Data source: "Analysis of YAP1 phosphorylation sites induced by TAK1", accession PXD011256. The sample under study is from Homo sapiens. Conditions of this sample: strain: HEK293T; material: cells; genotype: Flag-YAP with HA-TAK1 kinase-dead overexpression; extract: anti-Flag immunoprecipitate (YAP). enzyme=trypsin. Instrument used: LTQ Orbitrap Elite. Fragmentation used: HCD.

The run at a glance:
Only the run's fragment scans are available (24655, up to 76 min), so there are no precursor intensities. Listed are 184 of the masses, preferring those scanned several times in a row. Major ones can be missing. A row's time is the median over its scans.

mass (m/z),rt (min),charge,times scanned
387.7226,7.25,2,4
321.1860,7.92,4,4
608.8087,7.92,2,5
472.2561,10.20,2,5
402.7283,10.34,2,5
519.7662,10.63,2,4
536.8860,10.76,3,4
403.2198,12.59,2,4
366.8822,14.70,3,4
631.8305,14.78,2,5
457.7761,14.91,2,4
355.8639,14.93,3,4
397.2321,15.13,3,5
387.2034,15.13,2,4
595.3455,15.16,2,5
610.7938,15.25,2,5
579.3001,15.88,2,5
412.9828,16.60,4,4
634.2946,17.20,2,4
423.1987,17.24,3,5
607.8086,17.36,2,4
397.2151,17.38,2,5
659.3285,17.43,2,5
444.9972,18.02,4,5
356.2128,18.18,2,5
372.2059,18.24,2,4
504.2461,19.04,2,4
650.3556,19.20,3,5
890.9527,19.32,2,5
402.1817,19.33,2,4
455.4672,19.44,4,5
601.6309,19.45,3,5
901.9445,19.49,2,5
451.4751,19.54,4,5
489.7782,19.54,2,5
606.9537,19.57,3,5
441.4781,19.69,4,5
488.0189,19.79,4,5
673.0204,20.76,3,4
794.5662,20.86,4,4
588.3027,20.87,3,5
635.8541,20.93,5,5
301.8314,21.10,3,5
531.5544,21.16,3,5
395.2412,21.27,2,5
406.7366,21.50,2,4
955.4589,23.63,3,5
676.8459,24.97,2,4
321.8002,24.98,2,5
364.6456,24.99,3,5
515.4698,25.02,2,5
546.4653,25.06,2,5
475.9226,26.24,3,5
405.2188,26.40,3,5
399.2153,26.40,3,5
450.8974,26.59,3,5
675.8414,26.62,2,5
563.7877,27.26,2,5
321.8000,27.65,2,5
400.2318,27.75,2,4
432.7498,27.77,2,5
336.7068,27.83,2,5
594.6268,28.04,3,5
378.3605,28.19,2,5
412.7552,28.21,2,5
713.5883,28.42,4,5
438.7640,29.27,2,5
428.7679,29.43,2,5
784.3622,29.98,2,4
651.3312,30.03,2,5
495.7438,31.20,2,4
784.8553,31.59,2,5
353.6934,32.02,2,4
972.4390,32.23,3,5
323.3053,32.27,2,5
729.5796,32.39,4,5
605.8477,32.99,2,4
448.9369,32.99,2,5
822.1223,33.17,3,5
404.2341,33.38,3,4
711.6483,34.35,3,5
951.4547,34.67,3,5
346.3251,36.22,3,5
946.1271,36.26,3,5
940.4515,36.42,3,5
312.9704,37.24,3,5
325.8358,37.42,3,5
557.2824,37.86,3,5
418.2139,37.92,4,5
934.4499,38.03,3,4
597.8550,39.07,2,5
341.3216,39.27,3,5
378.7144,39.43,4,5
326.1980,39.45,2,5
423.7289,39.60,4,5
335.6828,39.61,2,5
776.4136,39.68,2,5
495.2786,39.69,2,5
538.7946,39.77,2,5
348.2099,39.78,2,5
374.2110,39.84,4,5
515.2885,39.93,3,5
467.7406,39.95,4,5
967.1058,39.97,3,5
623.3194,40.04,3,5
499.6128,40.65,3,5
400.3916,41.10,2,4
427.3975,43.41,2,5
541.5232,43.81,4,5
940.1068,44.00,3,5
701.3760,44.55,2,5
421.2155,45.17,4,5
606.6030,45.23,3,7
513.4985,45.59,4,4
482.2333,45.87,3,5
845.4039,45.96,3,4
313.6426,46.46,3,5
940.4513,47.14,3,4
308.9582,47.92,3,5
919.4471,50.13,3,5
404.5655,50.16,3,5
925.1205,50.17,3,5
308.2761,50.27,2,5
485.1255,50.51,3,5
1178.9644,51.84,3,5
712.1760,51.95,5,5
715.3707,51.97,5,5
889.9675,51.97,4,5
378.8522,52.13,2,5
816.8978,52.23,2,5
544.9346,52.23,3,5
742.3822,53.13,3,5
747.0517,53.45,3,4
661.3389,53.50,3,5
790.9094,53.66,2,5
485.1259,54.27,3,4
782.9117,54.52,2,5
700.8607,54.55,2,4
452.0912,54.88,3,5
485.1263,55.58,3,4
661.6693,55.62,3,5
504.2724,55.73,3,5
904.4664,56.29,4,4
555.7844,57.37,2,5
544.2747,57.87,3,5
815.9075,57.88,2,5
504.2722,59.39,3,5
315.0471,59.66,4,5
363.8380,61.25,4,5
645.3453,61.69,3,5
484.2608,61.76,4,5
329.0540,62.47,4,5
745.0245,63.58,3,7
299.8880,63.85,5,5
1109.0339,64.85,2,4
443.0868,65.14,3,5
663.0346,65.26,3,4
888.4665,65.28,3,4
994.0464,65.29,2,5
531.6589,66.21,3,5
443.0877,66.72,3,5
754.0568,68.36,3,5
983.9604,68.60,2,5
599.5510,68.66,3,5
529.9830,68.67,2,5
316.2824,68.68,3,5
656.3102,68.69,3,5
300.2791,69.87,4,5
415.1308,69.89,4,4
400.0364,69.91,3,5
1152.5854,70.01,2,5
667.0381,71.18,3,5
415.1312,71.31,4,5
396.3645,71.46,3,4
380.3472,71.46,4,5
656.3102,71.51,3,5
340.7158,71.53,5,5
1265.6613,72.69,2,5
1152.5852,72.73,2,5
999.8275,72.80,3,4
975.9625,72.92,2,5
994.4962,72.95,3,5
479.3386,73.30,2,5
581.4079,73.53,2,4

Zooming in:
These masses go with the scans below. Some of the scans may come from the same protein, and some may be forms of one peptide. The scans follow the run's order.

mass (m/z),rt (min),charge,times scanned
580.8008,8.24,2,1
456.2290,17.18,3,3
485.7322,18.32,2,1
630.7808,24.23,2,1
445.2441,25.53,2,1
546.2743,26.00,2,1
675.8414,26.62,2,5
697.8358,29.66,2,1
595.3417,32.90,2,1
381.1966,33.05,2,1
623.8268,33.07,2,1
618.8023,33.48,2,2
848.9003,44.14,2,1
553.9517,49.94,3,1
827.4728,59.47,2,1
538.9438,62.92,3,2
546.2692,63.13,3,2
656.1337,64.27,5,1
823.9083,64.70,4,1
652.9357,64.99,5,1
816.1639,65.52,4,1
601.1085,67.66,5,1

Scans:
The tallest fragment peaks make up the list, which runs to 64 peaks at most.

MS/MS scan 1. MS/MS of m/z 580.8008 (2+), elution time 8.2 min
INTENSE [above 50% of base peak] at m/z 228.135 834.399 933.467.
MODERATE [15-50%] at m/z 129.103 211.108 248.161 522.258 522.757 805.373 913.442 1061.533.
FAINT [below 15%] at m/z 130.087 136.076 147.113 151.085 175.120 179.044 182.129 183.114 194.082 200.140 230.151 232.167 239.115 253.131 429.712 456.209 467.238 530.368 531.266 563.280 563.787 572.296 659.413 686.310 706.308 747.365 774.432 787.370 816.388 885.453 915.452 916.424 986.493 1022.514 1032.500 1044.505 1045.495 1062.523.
Call: VQVSYKGETK + a sodium ion in place of a proton (+21.982 Da) (site open) (highly likely, 90%)
Peak labels:
147.113,y1
248.161,y2
456.209,y4
747.365,y6
834.399,y7
933.467,y8
467.238,y8^2
1061.533,y9
531.266,y9^2
228.135,b2
913.442,b8
129.103,y1-H2O
130.087,y1-NH3
230.151,y2-H2O
816.388,y7-H2O
915.452,y8-H2O
1044.505,y9-NH3
522.258,y9-H2O^2
522.757,y9-NH3^2
211.108,b2-NH3
200.140,a2
136.076,imm(Y)

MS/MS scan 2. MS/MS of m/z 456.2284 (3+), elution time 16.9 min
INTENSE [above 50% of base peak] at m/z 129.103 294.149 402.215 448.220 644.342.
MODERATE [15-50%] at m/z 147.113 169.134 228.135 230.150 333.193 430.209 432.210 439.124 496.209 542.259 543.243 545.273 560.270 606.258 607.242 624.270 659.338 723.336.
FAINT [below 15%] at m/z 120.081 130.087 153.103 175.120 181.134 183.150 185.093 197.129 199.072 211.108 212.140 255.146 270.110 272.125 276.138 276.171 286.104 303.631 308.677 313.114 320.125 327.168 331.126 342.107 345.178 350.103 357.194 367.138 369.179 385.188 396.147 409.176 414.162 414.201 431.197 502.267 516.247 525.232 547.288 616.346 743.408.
Call: KFGDPVVQSDM(+15.99)K (almost certain, 99%)
Peak labels:
147.113,y1
294.149,y2
409.176,y3
496.209,y4
624.270,y5
723.336,y6
276.171,b2
333.193,b3
448.220,b4
545.273,b5
644.342,b6
743.408,b7
129.103,y1-H2O
130.087,y1-NH3
230.150,y2-CH4SO
276.138,y2-H2O
345.178,y3-CH4SO
432.210,y4-CH4SO
560.270,y5-CH4SO
606.258,y5-H2O
607.242,y5-NH3
303.631,y5-H2O^2
659.338,y6-CH4SO
430.209,b4-H2O
431.197,b4-NH3
616.346,a6
169.134,int(PV-CO)
197.129,int(PV)
228.135,int(VQ)
270.110,int(GDP)
313.114,int(QSD-H2O)
320.125,int(FGD)
331.126,int(QSD)
350.103,int(SDM(+15.99))
369.179,int(GDPV)
120.081,imm(F)

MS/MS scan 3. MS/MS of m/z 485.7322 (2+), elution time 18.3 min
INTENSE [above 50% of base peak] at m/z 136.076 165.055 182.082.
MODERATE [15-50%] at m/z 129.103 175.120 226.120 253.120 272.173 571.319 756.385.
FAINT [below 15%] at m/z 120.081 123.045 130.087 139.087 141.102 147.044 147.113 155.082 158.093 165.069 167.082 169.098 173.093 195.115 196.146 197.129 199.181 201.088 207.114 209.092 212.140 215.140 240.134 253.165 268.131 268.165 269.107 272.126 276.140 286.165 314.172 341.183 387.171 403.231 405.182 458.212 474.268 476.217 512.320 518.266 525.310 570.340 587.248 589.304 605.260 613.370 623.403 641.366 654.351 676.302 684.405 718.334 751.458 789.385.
Call: M(+15.99)KEIAEAY (almost certain, 99%)
Peak labels:
182.082,y1
253.120,y2
276.140,b2
405.182,b3
518.266,b4
589.304,b5
789.385,b7
212.140,b2-CH4SO
341.183,b3-CH4SO
387.171,b3-H2O
654.351,b6-CH4SO
272.126,int(AEA)
314.172,int(EIA)
136.076,imm(Y)

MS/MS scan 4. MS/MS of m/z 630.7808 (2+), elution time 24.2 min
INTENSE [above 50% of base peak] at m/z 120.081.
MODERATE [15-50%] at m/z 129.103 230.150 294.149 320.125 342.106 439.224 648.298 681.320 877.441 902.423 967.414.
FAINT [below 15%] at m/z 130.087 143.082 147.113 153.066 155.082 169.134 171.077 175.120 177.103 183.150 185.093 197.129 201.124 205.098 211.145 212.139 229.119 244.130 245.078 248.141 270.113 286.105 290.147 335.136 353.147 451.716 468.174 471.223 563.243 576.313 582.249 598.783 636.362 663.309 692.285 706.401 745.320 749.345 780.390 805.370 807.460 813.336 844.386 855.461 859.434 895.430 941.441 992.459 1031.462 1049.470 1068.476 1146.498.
Call: FGDPVVQSDM(+15.99)K with a sodium ion in place of a proton (+21.982 Da); the site is not settled (highly likely, 90%)
Peak labels:
147.113,y1
294.149,y2
745.320,y6
844.386,y7
941.441,y8
471.223,y8^2
205.098,b2
320.125,b3
967.414,b9
129.103,y1-H2O
130.087,y1-NH3
230.150,y2-CH4SO
582.249,y5-CH4SO
681.320,y6-CH4SO
780.390,y7-CH4SO
877.441,y8-CH4SO
439.224,y8-CH4SO^2
177.103,a2
598.783,prec-CH4SO^2
648.298,int(PVVQSD(+21.98))
120.081,imm(F)

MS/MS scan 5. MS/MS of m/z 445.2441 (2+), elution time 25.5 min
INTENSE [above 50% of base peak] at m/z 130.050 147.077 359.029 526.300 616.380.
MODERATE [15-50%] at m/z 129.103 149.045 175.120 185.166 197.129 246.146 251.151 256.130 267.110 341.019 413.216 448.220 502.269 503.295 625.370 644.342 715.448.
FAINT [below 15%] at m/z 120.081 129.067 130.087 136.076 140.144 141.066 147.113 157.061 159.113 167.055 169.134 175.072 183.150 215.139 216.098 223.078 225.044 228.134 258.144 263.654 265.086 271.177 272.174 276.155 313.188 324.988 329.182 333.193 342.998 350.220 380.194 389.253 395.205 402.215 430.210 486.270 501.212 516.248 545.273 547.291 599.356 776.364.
Compared with scan 2, the neutral mass is about 477.19 Da lighter. The peaks in common include scan 2's b3, b4, b5 and b6. Moved by the same mass: that scan's y5 to 147.077 (y1 here), y6 to 246.146 (y2 here).
Call: KFGDPVVQ (almost certain, 98%)
Peak labels:
147.077,y1
246.146,y2
333.193,b3
448.220,b4
545.273,b5
644.342,b6
129.067,y1-H2O
130.050,y1-NH3
228.134,y2-H2O
430.210,b4-H2O
216.098,b4-NH3^2
120.081,imm(F)

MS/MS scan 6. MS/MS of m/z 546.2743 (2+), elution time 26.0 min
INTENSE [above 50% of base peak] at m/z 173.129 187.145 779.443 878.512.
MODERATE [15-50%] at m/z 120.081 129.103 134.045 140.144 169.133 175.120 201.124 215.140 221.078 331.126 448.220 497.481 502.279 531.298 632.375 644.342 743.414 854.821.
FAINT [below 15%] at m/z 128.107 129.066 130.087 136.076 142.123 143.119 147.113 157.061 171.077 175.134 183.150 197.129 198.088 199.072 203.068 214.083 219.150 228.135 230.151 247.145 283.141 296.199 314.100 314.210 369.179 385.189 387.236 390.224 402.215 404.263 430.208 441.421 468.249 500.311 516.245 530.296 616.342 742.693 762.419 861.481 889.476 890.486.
Against scan 2, this peptide measures about 275.13 Da lighter. Recurring here: scan 2's b4, b6 and b7. Shifted by that mass: scan 2's y3 to 134.045 (y1 here), y4 to 221.078 (y2 here).
Call: KFGDPVVQSD (almost certain, 99%)
Peak labels:
134.045,y1
221.078,y2
448.220,b4
644.342,b6
743.414,b7
203.068,y2-H2O
331.126,y3-H2O
430.208,b4-H2O
296.199,int(PVV)
369.179,int(GDPV)
120.081,imm(F)

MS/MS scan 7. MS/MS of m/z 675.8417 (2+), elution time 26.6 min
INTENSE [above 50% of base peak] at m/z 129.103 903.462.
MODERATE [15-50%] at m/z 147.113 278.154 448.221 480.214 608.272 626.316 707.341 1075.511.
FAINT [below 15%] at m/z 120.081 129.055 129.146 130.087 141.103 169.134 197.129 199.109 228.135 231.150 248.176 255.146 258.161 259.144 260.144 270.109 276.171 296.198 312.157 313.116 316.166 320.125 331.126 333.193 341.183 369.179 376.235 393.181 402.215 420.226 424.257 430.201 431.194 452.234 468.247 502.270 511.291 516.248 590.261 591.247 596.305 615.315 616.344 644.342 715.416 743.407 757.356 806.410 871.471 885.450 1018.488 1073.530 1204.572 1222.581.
Compared with scan 2, the neutral mass is about 15.99 Da lighter. Shared peaks include that scan's b2, b3, b4, b6, b7 and y1. Shifted by that mass: that scan's y2 to 278.154, y3 to 393.181, y4 to 480.214, y5 to 608.272, y6 to 707.341.
Call: KFGDPVVQSDMK (almost certain, 99%)
Peak labels:
147.113,y1
278.154,y2
393.181,y3
480.214,y4
608.272,y5
707.341,y6
806.410,y7
903.462,y8
452.234,y8^2
1018.488,y9
1075.511,y10
1222.581,y11
276.171,b2
333.193,b3
448.221,b4
644.342,b6
743.407,b7
871.471,b8
1073.530,b10
1204.572,b11
129.103,y1-H2O
130.087,y1-NH3
260.144,y2-H2O
590.261,y5-H2O
591.247,y5-NH3
885.450,y8-H2O
258.161,b2-H2O
259.144,b2-NH3
316.166,b3-NH3
431.194,b4-NH3
248.176,a2
420.226,a4
616.344,a6
715.416,a7
169.134,int(PV-CO)
197.129,int(PV)
228.135,int(VQ)
270.109,int(GDP)
296.198,int(PVV)
312.157,int(DPV)
313.116,int(QSD-H2O)
320.125,int(FGD)
331.126,int(QSD)
369.179,int(GDPV)
424.257,int(PVVQ)
511.291,int(PVVQS)
626.316,int(PVVQSD)
120.081,imm(F)

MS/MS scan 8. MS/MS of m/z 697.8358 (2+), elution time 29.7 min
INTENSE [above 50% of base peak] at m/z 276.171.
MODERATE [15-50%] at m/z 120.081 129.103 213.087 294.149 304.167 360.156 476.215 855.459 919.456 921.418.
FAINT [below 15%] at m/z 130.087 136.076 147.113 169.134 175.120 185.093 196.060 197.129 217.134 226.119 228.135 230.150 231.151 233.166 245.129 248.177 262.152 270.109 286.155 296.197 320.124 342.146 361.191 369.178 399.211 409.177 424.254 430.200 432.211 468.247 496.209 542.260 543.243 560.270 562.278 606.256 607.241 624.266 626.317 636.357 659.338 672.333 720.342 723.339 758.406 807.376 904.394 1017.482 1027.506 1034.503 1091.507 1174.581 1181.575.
Against scan 2, this peptide measures about 27.99 Da heavier. Recurring here: that scan's y1, y2, y3, y4, y5 and y6. Moved by the same mass: that scan's b2 to 304.167, b3 to 361.191, b4 to 476.215, b6 to 672.333.
Call: K(+27.99)FGDPVVQSDM(+15.99)K (highly likely, 90%)
Peak labels:
147.113,y1
294.149,y2
409.177,y3
496.209,y4
624.266,y5
723.339,y6
919.456,y8
1091.507,y10
304.167,b2
361.191,b3
476.215,b4
672.333,b6
130.087,y1-NH3
230.150,y2-CH4SO
432.211,y4-CH4SO
560.270,y5-CH4SO
606.256,y5-H2O
607.241,y5-NH3
659.338,y6-CH4SO
758.406,y7-CH4SO
855.459,y8-CH4SO
1027.506,y10-CH4SO
1174.581,y11-CH4SO
286.155,b2-H2O
542.260,b10-H2O^2
129.103,a1
276.171,a2
169.134,int(PV-CO)
185.093,int(DP-CO)
197.129,int(PV)
213.087,int(DP)
228.135,int(VQ)
270.109,int(GDP)
296.197,int(PVV)
320.124,int(FGD)
369.178,int(GDPV)
424.254,int(PVVQ)
626.317,int(PVVQSD)
120.081,imm(F)

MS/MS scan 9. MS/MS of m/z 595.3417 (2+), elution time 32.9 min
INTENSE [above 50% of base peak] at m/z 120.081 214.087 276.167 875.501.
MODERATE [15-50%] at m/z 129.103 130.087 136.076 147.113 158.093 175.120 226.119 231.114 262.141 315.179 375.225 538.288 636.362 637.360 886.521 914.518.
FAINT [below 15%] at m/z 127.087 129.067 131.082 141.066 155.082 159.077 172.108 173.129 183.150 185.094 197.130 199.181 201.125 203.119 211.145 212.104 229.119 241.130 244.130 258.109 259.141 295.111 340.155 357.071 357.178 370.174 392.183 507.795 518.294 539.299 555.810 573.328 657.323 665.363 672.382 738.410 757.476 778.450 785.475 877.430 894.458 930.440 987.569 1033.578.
Call: GTRPLFLETR (almost certain, 99%)
Peak labels:
175.120,y1
276.167,y2
518.294,y4
665.363,y5
778.450,y6
875.501,y7
159.077,b2
315.179,b3
672.382,b6
785.475,b7
914.518,b8
158.093,y1-NH3
259.141,y2-NH3
507.795,y8-NH3^2
141.066,b2-H2O
131.082,a2
757.476,a7
886.521,a8
120.081,imm(F)

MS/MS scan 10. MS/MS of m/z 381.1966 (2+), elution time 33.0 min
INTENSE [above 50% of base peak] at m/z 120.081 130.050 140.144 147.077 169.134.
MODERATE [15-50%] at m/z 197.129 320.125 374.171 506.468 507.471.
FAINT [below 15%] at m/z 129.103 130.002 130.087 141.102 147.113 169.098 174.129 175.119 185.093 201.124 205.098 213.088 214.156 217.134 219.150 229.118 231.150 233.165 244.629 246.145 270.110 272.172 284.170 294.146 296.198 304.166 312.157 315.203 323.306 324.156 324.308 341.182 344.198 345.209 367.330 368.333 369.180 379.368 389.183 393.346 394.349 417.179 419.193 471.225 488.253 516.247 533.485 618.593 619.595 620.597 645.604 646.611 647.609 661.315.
Relative to scan 5, the neutral mass is about 128.10 Da lighter. The peaks in common include scan 5's y1 and y2. Shifted by that mass: that scan's b3 to 205.098 (b2 here), b4 to 320.125 (b3 here), b5 to 417.179 (b4 here), b6 to 516.247 (b5 here).
Call: FGDPVVQ (highly likely, 95%)
Peak labels:
147.077,y1
246.145,y2
205.098,b2
320.125,b3
417.179,b4
516.247,b5
130.050,y1-NH3
229.118,y2-NH3
389.183,a4
488.253,a5
169.134,int(PV-CO)
185.093,int(DP-CO)
197.129,int(PV)
213.088,int(DP)
270.110,int(GDP)
296.198,int(PVV)
312.157,int(DPV)
369.180,int(GDPV)
120.081,imm(F)

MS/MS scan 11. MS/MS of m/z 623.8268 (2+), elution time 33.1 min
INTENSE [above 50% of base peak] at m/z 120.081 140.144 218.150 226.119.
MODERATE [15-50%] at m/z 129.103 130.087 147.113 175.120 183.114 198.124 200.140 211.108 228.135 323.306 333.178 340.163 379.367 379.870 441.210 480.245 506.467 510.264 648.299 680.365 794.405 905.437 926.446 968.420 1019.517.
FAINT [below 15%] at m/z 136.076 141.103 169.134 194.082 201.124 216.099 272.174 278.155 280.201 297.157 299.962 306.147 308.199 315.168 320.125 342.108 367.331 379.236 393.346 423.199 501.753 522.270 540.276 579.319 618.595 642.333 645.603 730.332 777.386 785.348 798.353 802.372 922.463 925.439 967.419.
Call: LNPQNTVFDAK (almost certain, 99%)
Peak labels:
147.113,y1
218.150,y2
333.178,y3
480.245,y4
579.319,y5
680.365,y6
794.405,y7
922.463,y8
1019.517,y9
510.264,y9^2
228.135,b2
129.103,y1-H2O
130.087,y1-NH3
201.124,y2-NH3
315.168,y3-H2O
777.386,y7-NH3
905.437,y8-NH3
501.753,y9-NH3^2
211.108,b2-NH3
200.140,a2
198.124,int(PQ-CO)
216.099,int(NT)
226.119,int(PQ)
340.163,int(NPQ)
441.210,int(PQNT)
540.276,int(PQNTV)
120.081,imm(F)

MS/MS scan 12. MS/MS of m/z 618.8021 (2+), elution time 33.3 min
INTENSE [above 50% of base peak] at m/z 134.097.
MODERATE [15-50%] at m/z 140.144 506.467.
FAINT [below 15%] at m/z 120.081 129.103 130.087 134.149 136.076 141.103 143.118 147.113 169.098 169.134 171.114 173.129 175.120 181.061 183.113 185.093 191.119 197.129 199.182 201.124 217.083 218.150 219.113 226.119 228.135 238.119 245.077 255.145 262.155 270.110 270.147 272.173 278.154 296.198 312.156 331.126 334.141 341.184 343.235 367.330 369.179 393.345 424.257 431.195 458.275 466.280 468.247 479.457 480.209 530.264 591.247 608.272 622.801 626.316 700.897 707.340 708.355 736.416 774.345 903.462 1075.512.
Call: unidentified

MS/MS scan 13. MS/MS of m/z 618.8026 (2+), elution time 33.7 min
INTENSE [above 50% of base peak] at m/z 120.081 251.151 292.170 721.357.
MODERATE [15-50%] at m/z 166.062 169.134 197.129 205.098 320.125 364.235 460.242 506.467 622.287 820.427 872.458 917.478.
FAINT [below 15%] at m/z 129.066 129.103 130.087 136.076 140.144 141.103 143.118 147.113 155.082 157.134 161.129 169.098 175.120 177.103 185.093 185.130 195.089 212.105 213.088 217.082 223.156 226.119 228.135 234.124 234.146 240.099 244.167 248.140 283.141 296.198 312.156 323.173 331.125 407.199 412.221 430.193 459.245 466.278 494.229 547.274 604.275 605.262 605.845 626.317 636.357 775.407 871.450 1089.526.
Call: unidentified

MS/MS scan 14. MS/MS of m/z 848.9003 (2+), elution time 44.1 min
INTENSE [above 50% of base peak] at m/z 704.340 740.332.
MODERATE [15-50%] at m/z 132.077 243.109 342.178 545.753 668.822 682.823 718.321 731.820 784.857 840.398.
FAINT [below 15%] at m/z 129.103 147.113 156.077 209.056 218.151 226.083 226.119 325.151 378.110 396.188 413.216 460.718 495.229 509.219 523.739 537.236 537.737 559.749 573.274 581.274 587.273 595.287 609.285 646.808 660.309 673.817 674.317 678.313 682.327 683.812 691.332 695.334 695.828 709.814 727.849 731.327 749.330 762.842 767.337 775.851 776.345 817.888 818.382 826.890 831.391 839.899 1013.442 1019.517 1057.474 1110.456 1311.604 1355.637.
Call: NQVALNPQNTVFDAK, carrying a calcium ion in place of two protons (+37.947 Da) at an undetermined site (highly likely, 90%)
Peak labels:
147.113,y1
218.151,y2
718.321,y6
1057.474,y9
1355.637,y12
678.313,y12^2
727.849,y13^2
243.109,b2
342.178,b3
413.216,b4
129.103,y1-H2O
226.083,b2-NH3
325.151,b3-NH3
396.188,b4-NH3
839.899,prec-H2O^2
840.398,prec-NH3^2

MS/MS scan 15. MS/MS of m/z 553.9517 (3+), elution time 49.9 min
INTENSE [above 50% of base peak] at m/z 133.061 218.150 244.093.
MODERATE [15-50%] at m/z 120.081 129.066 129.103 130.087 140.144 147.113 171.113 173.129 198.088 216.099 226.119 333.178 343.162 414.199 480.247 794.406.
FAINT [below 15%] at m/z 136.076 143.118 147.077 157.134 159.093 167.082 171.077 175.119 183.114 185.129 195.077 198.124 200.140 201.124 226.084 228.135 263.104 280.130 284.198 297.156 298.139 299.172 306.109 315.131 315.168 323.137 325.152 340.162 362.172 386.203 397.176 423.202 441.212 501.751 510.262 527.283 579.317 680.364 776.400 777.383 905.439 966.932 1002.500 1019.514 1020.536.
Compared with scan 11, this peptide measures about 413.19 Da heavier. The peaks in common include that scan's y2, y3, y4, y5, y6, y7, y9 and y9^2.
Call: N(+0.98)QVALNPQNTVFDAK (more likely than not, 75%); else NQ(+0.98)VALNPQNTVFDAK (less likely, 25%)
These differ only in where the modification sits.
Peak labels (top candidate):
147.113,y1
218.150,y2
333.178,y3
480.247,y4
579.317,y5
680.364,y6
794.406,y7
1019.514,y9
510.262,y9^2
244.093,b2
343.162,b3
414.199,b4
527.283,b5
129.103,y1-H2O
130.087,y1-NH3
200.140,y2-H2O
201.124,y2-NH3
776.400,y7-H2O
777.383,y7-NH3
905.439,y8-NH3
1002.500,y9-NH3
501.751,y9-NH3^2
226.084,b2-H2O
325.152,b3-H2O
397.176,b4-NH3
216.099,a2
315.168,a3
386.203,a4
143.118,int(VA-CO)
157.134,int(AL-CO)
171.113,int(VA)
185.129,int(AL)
198.124,int(PQ-CO)
226.119,int(PQ)
228.135,int(QV)
263.104,int(FD)
284.198,int(VAL)
299.172,int(QVA)
340.162,int(NPQ)
362.172,int(VFD)
441.212,int(PQNT)
120.081,imm(F)

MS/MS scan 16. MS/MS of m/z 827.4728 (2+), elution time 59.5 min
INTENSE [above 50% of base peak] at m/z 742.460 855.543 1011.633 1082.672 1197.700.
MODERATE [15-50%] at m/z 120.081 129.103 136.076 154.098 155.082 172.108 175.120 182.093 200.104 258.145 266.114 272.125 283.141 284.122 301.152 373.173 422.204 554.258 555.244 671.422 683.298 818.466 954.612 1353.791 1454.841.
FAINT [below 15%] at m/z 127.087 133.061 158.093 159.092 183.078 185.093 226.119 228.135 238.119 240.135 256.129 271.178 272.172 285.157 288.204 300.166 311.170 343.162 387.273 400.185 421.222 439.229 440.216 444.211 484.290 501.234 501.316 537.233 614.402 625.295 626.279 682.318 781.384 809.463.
Call: QATK(+27.99)DAGVIAGLNVLR (highly likely, 90%)
Peak labels:
175.120,y1
288.204,y2
387.273,y3
501.316,y4
614.402,y5
671.422,y6
742.460,y7
855.543,y8
954.612,y9
1011.633,y10
1082.672,y11
1197.700,y12
1353.791,y13
1454.841,y14
200.104,b2
301.152,b3
158.093,y1-NH3
271.178,y2-NH3
484.290,y4-NH3
182.093,b2-H2O
183.078,b2-NH3
283.141,b3-H2O
284.122,b3-NH3
439.229,b4-H2O
440.216,b4-NH3
554.258,b5-H2O
555.244,b5-NH3
625.295,b6-H2O
626.279,b6-NH3
682.318,b7-H2O
683.298,b7-NH3
781.384,b8-H2O
172.108,a2
818.466,prec-H2O^2
228.135,int(LN)
240.135,int(TK(+27.99)-H2O)
258.145,int(TK(+27.99))
272.125,int(K(+27.99)D)
285.157,int(GLN)
343.162,int(K(+27.99)DA)
373.173,int(TK(+27.99)D)
400.185,int(K(+27.99)DAG)
444.211,int(ATK(+27.99)D)

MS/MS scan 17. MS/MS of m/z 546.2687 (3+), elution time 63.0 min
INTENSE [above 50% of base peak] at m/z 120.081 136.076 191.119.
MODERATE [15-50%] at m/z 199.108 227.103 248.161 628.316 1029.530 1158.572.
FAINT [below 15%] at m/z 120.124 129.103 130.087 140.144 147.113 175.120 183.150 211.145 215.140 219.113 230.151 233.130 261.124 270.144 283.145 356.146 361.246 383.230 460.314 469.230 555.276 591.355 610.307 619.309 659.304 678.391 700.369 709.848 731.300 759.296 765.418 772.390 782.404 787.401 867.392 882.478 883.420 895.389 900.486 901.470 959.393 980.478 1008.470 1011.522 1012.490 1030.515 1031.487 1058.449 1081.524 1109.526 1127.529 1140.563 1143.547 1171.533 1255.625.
Call: AFYPEEISSMVLTK and a sodium ion in place of a proton (+21.982 Da), position not fixed by the fragments (highly likely, 90%)
Peak labels:
147.113,y1
248.161,y2
361.246,y3
460.314,y4
591.355,y5
678.391,y6
765.418,y7
1029.530,y9
1158.572,y10
1255.625,y11
628.316,y11^2
709.848,y12^2
219.113,b2
759.296,b6
129.103,y1-H2O
130.087,y1-NH3
230.151,y2-H2O
1011.522,y9-H2O
1140.563,y10-H2O
619.309,y11-H2O^2
191.119,a2
731.300,a6
199.108,int(PE-CO)
215.140,int(LT)
227.103,int(PE)
233.130,int(YP-CO)
261.124,int(YP)
120.081,imm(F)
136.076,imm(Y)

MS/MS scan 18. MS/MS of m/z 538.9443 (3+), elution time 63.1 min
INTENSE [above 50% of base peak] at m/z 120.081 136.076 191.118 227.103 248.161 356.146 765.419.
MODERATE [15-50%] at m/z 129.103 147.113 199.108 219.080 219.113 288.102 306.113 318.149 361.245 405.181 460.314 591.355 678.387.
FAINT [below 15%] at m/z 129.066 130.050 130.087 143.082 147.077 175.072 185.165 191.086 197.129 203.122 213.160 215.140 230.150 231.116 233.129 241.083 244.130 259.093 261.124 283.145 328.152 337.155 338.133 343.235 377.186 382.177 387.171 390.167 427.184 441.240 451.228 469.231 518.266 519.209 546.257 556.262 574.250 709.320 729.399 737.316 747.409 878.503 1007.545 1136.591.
Compared with scan 17, the neutral mass is about 21.97 Da lighter. Recurring here: that scan's b2, y1, y2, y3, y4, y5, y6 and y7. Shifted by that mass: scan 17's b6 to 737.316, y9 to 1007.545, y10 to 1136.591.
Call: AFYPEEISSMVLTK (almost certain, 99%)
Peak labels:
147.113,y1
248.161,y2
361.245,y3
460.314,y4
591.355,y5
678.387,y6
765.419,y7
878.503,y8
1007.545,y9
1136.591,y10
219.113,b2
382.177,b3
737.316,b6
129.103,y1-H2O
130.087,y1-NH3
230.150,y2-H2O
343.235,y3-H2O
747.409,y7-H2O
191.118,a2
709.320,a6
147.077,int(SS-CO)
175.072,int(SS)
185.165,int(VL-CO)
191.086,int(SM-CO)
197.129,int(LT-H2O)
199.108,int(PE-CO)
203.122,int(MV-CO)
213.160,int(VL)
215.140,int(LT)
219.080,int(SM)
227.103,int(PE)
231.116,int(MV)
233.129,int(YP-CO)
241.083,int(EE-H2O)
259.093,int(EE)
261.124,int(YP)
288.102,int(SSM-H2O)
306.113,int(SSM)
318.149,int(SMV)
338.133,int(PEE-H2O)
356.146,int(PEE)
390.167,int(YPE)
405.181,int(SSMV)
469.231,int(PEEI)
519.209,int(YPEE)
556.262,int(PEEIS)
120.081,imm(F)
136.076,imm(Y)

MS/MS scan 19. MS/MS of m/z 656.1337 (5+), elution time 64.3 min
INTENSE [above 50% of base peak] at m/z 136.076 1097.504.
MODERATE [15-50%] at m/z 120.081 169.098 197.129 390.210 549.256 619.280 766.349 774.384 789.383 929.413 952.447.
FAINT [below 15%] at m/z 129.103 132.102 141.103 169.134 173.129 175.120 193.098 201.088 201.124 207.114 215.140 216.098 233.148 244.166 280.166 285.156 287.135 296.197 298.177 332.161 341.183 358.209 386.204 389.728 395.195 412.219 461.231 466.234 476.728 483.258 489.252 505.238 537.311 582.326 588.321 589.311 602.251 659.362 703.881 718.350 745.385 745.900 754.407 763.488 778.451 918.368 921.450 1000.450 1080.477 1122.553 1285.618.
Call: M(+15.99)KEIAEAYLGYPVTNAVITVPAYFNDSQR (almost certain, 99%)
Peak labels:
175.120,y1
390.210,y3
505.238,y4
619.280,y5
766.349,y6
929.413,y7
1000.450,y8
1097.504,y9
549.256,y9^2
718.350,b6
789.383,b7
395.195,b7^2
952.447,b8
476.728,b8^2
1122.553,b10
1285.618,b11
602.251,y5-NH3
1080.477,y9-NH3
341.183,b3-CH4SO
141.103,int(PA-CO)
169.098,int(PA)
169.134,int(PV-CO)
173.129,int(VT-CO)
197.129,int(PV)
201.088,int(AE)
201.124,int(VT)
215.140,int(IT)
216.098,int(TN)
280.166,int(PVT-H2O)
285.156,int(NAV)
287.135,int(TNA)
298.177,int(PVT)
332.161,int(PAY)
386.204,int(VTNA)
412.219,int(PVTN)
483.258,int(PVTNA)
582.326,int(PVTNAV)
120.081,imm(F)
136.076,imm(Y)

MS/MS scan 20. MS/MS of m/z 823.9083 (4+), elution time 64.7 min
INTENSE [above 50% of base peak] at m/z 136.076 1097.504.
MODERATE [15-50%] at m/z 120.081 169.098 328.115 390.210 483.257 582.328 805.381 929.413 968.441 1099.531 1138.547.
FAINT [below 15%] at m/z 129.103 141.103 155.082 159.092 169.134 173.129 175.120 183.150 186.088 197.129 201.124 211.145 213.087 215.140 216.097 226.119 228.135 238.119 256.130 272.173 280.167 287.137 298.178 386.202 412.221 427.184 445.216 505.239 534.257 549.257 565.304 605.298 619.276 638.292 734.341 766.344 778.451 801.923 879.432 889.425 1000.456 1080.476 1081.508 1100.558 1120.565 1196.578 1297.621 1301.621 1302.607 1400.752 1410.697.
Compared with scan 19, this peptide measures about 15.97 Da heavier. Recurring here: scan 19's y3, y4, y5, y6, y7, y8, y9 and y9^2. Shifted by that mass: scan 19's b8 to 968.441, b10 to 1138.547.
Call: M(+31.99)KEIAEAYLGYPVTNAVITVPAYFNDSQR (highly likely, 85%); else something unlisted (less likely, 15%)
Peak labels:
175.120,y1
390.210,y3
505.239,y4
619.276,y5
766.344,y6
929.413,y7
1000.456,y8
1097.504,y9
549.257,y9^2
1196.578,y10
1297.621,y11
1410.697,y12
534.257,b4
605.298,b5
734.341,b6
805.381,b7
968.441,b8
1138.547,b10
1301.621,b11
1080.476,y9-NH3
141.103,int(PA-CO)
169.098,int(PA)
169.134,int(PV-CO)
173.129,int(VT-CO)
186.088,int(NA)
197.129,int(PV)
201.124,int(VT)
215.140,int(IT)
216.097,int(TN)
280.167,int(PVT-H2O)
287.137,int(TNA)
298.178,int(PVT)
386.202,int(VTNA)
412.221,int(PVTN)
483.257,int(PVTNA)
582.328,int(PVTNAV)
120.081,imm(F)
136.076,imm(Y)

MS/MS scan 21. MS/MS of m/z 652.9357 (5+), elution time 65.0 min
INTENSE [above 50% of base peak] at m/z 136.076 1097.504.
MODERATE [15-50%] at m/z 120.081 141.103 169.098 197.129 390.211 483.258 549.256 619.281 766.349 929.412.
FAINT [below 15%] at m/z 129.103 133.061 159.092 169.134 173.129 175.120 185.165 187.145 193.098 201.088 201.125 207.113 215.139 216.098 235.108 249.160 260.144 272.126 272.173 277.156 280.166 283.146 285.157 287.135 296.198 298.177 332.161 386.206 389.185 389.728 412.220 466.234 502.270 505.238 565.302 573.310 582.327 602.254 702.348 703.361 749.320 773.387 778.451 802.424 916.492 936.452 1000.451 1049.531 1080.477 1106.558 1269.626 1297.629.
Against scan 19, the neutral mass is about 15.99 Da lighter. Recurring here: scan 19's y3, y4, y5, y6, y7, y8, y9 and y9^2. Moved by the same mass: scan 19's b6 to 702.348, b7 to 773.387, b8 to 936.452, b10 to 1106.558, b11 to 1269.626.
Call: MKEIAEAYLGYPVTNAVITVPAYFNDSQR (almost certain, 99%)
Peak labels:
175.120,y1
390.211,y3
505.238,y4
619.281,y5
766.349,y6
929.412,y7
1000.451,y8
1097.504,y9
549.256,y9^2
1297.629,y11
260.144,b2
389.185,b3
502.270,b4
573.310,b5
702.348,b6
773.387,b7
936.452,b8
1049.531,b9
1106.558,b10
1269.626,b11
602.254,y5-NH3
749.320,y6-NH3
1080.477,y9-NH3
141.103,int(PA-CO)
169.098,int(PA)
169.134,int(PV-CO)
173.129,int(VT-CO)
187.145,int(IT-CO)
197.129,int(PV)
201.088,int(AE)
201.125,int(VT)
207.113,int(AY-CO)
215.139,int(IT)
216.098,int(TN)
235.108,int(AY)
249.160,int(YL-CO)
272.126,int(AEA)
277.156,int(YL)
280.166,int(PVT-H2O)
285.157,int(NAV)
287.135,int(TNA)
298.177,int(PVT)
332.161,int(PAY)
386.206,int(VTNA)
412.220,int(PVTN)
483.258,int(PVTNA)
582.327,int(PVTNAV)
120.081,imm(F)
136.076,imm(Y)

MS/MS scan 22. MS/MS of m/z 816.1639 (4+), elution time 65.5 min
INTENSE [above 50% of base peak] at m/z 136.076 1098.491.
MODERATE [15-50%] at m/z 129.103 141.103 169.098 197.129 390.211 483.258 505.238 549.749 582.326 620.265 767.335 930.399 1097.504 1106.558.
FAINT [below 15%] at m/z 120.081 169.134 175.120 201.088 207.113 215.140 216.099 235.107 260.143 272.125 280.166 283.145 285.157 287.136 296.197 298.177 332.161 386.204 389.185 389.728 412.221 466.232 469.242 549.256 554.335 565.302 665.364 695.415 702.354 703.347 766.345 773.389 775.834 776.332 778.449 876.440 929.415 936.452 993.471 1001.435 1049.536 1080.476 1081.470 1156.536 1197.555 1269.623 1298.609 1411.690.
Compared with scan 21, the neutral mass is about 0.98 Da heavier. The peaks in common include scan 21's b7, b8, b9, b10, b11, y1, y3 and y4. Shifted by that mass: that scan's y5 to 620.265, y6 to 767.335, y7 to 930.399, y8 to 1001.435, y9 to 1098.491.
Call: MKEIAEAYLGYPVTNAVITVPAYFN(+0.98)DSQR (almost certain, 99%)
Peak labels:
175.120,y1
390.211,y3
505.238,y4
620.265,y5
767.335,y6
930.399,y7
1001.435,y8
1098.491,y9
549.749,y9^2
1197.555,y10
1298.609,y11
1411.690,y12
260.143,b2
389.185,b3
702.354,b6
773.389,b7
936.452,b8
1049.536,b9
1106.558,b10
1269.623,b11
876.440,b16^2
1080.476,y9-H2O
1081.470,y9-NH3
141.103,int(PA-CO)
169.098,int(PA)
169.134,int(PV-CO)
197.129,int(PV)
201.088,int(AE)
207.113,int(AY-CO)
215.140,int(IT)
216.099,int(TN)
235.107,int(AY)
272.125,int(AEA)
280.166,int(PVT-H2O)
285.157,int(NAV)
287.136,int(TNA)
298.177,int(PVT)
332.161,int(PAY)
386.204,int(VTNA)
412.221,int(PVTN)
483.258,int(PVTNA)
582.326,int(PVTNAV)
120.081,imm(F)
136.076,imm(Y)

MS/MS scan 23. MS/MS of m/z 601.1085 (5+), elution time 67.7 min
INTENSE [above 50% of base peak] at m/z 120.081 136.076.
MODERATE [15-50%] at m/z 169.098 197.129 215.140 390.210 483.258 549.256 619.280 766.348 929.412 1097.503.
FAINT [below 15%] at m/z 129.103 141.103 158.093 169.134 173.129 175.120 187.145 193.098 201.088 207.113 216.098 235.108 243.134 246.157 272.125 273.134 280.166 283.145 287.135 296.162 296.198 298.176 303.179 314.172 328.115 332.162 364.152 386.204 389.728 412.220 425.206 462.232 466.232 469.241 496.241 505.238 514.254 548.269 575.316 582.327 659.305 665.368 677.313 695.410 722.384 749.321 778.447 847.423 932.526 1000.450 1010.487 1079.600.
Compared with scan 21, the neutral mass is about 259.14 Da lighter. Shared peaks include that scan's y3, y4, y5, y6, y7, y8, y9 and y9^2. Shifted by that mass: scan 21's b4 to 243.134 (b2 here), b5 to 314.172 (b3 here), b7 to 514.254 (b5 here), b8 to 677.313 (b6 here), b10 to 847.423 (b8 here).
Call: EIAEAYLGYPVTNAVITVPAYFNDSQR (almost certain, 99%)
Peak labels:
175.120,y1
303.179,y2
390.210,y3
505.238,y4
619.280,y5
766.348,y6
929.412,y7
1000.450,y8
1097.503,y9
549.256,y9^2
243.134,b2
314.172,b3
514.254,b5
677.313,b6
847.423,b8
1010.487,b9
158.093,y1-NH3
749.321,y6-NH3
296.162,b3-H2O
425.206,b4-H2O
496.241,b5-H2O
659.305,b6-H2O
215.140,a2
141.103,int(PA-CO)
169.098,int(PA)
169.134,int(PV-CO)
197.129,int(PV)
201.088,int(AE)
207.113,int(AY-CO)
216.098,int(TN)
235.108,int(AY)
272.125,int(AEA)
280.166,int(PVT-H2O)
287.135,int(TNA)
298.176,int(PVT)
332.162,int(PAY)
364.152,int(EAY)
386.204,int(VTNA)
412.220,int(PVTN)
483.258,int(PVTNA)
582.327,int(PVTNAV)
120.081,imm(F)
136.076,imm(Y)

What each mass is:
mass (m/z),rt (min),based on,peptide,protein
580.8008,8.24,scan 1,"VQVSYKGETK and a sodium ion in place of a proton (+21.982 Da), position not fixed by the fragments",HSPA1A
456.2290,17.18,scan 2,KFGDPVVQSDM(+15.99)K,HSPA1A
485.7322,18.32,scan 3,M(+15.99)KEIAEAY,HSPA1A (or a close relative)
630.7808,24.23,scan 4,"FGDPVVQSDM(+15.99)K, carrying a sodium ion in place of a proton (+21.982 Da) at an undetermined site",HSPA1A
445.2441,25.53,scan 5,KFGDPVVQ,HSPA1A
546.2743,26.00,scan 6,KFGDPVVQSD,HSPA1A
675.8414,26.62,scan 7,KFGDPVVQSDMK,HSPA1A
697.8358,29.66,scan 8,K(+27.99)FGDPVVQSDM(+15.99)K,HSPA1A
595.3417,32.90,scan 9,GTRPLFLETR,CPSF6
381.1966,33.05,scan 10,FGDPVVQ,HSPA1A
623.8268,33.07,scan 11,LNPQNTVFDAK,HSPA1A
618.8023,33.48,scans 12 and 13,not assigned,-
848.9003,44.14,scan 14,"NQVALNPQNTVFDAK, carrying a calcium ion in place of two protons (+37.947 Da) at an undetermined site",HSPA1A
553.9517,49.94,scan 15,N(+0.98)QVALNPQNTVFDAK (site uncertain),HSPA1A
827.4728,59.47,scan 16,QATK(+27.99)DAGVIAGLNVLR,HSPA1A (or a close relative)
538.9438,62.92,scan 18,AFYPEEISSMVLTK,HSPA1A (or a close relative)
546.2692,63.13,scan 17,"AFYPEEISSMVLTK, carrying a sodium ion in place of a proton (+21.982 Da) at an undetermined site",HSPA1A (or a close relative)
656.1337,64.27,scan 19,M(+15.99)KEIAEAYLGYPVTNAVITVPAYFNDSQR,HSPA1A
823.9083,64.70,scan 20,M(+31.99)KEIAEAYLGYPVTNAVITVPAYFNDSQR,HSPA1A
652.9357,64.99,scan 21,MKEIAEAYLGYPVTNAVITVPAYFNDSQR,HSPA1A
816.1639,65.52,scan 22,MKEIAEAYLGYPVTNAVITVPAYFN(+0.98)DSQR,HSPA1A
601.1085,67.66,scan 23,EIAEAYLGYPVTNAVITVPAYFNDSQR,HSPA1A

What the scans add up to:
- Scans 1, 2, 3, 4, 5, 6, 7, 8, 10, 11, 14, 15, 16, 17, 18, 19, 20, 21, 22 and 23: 13 peptides of Heat shock 70 kDa protein 1A (HSPA1A, P0DMV8). These scans cover residues 57-71, 77-88 and 103-171 of its 641 residues. 3 of the peptides could also come from a close relative.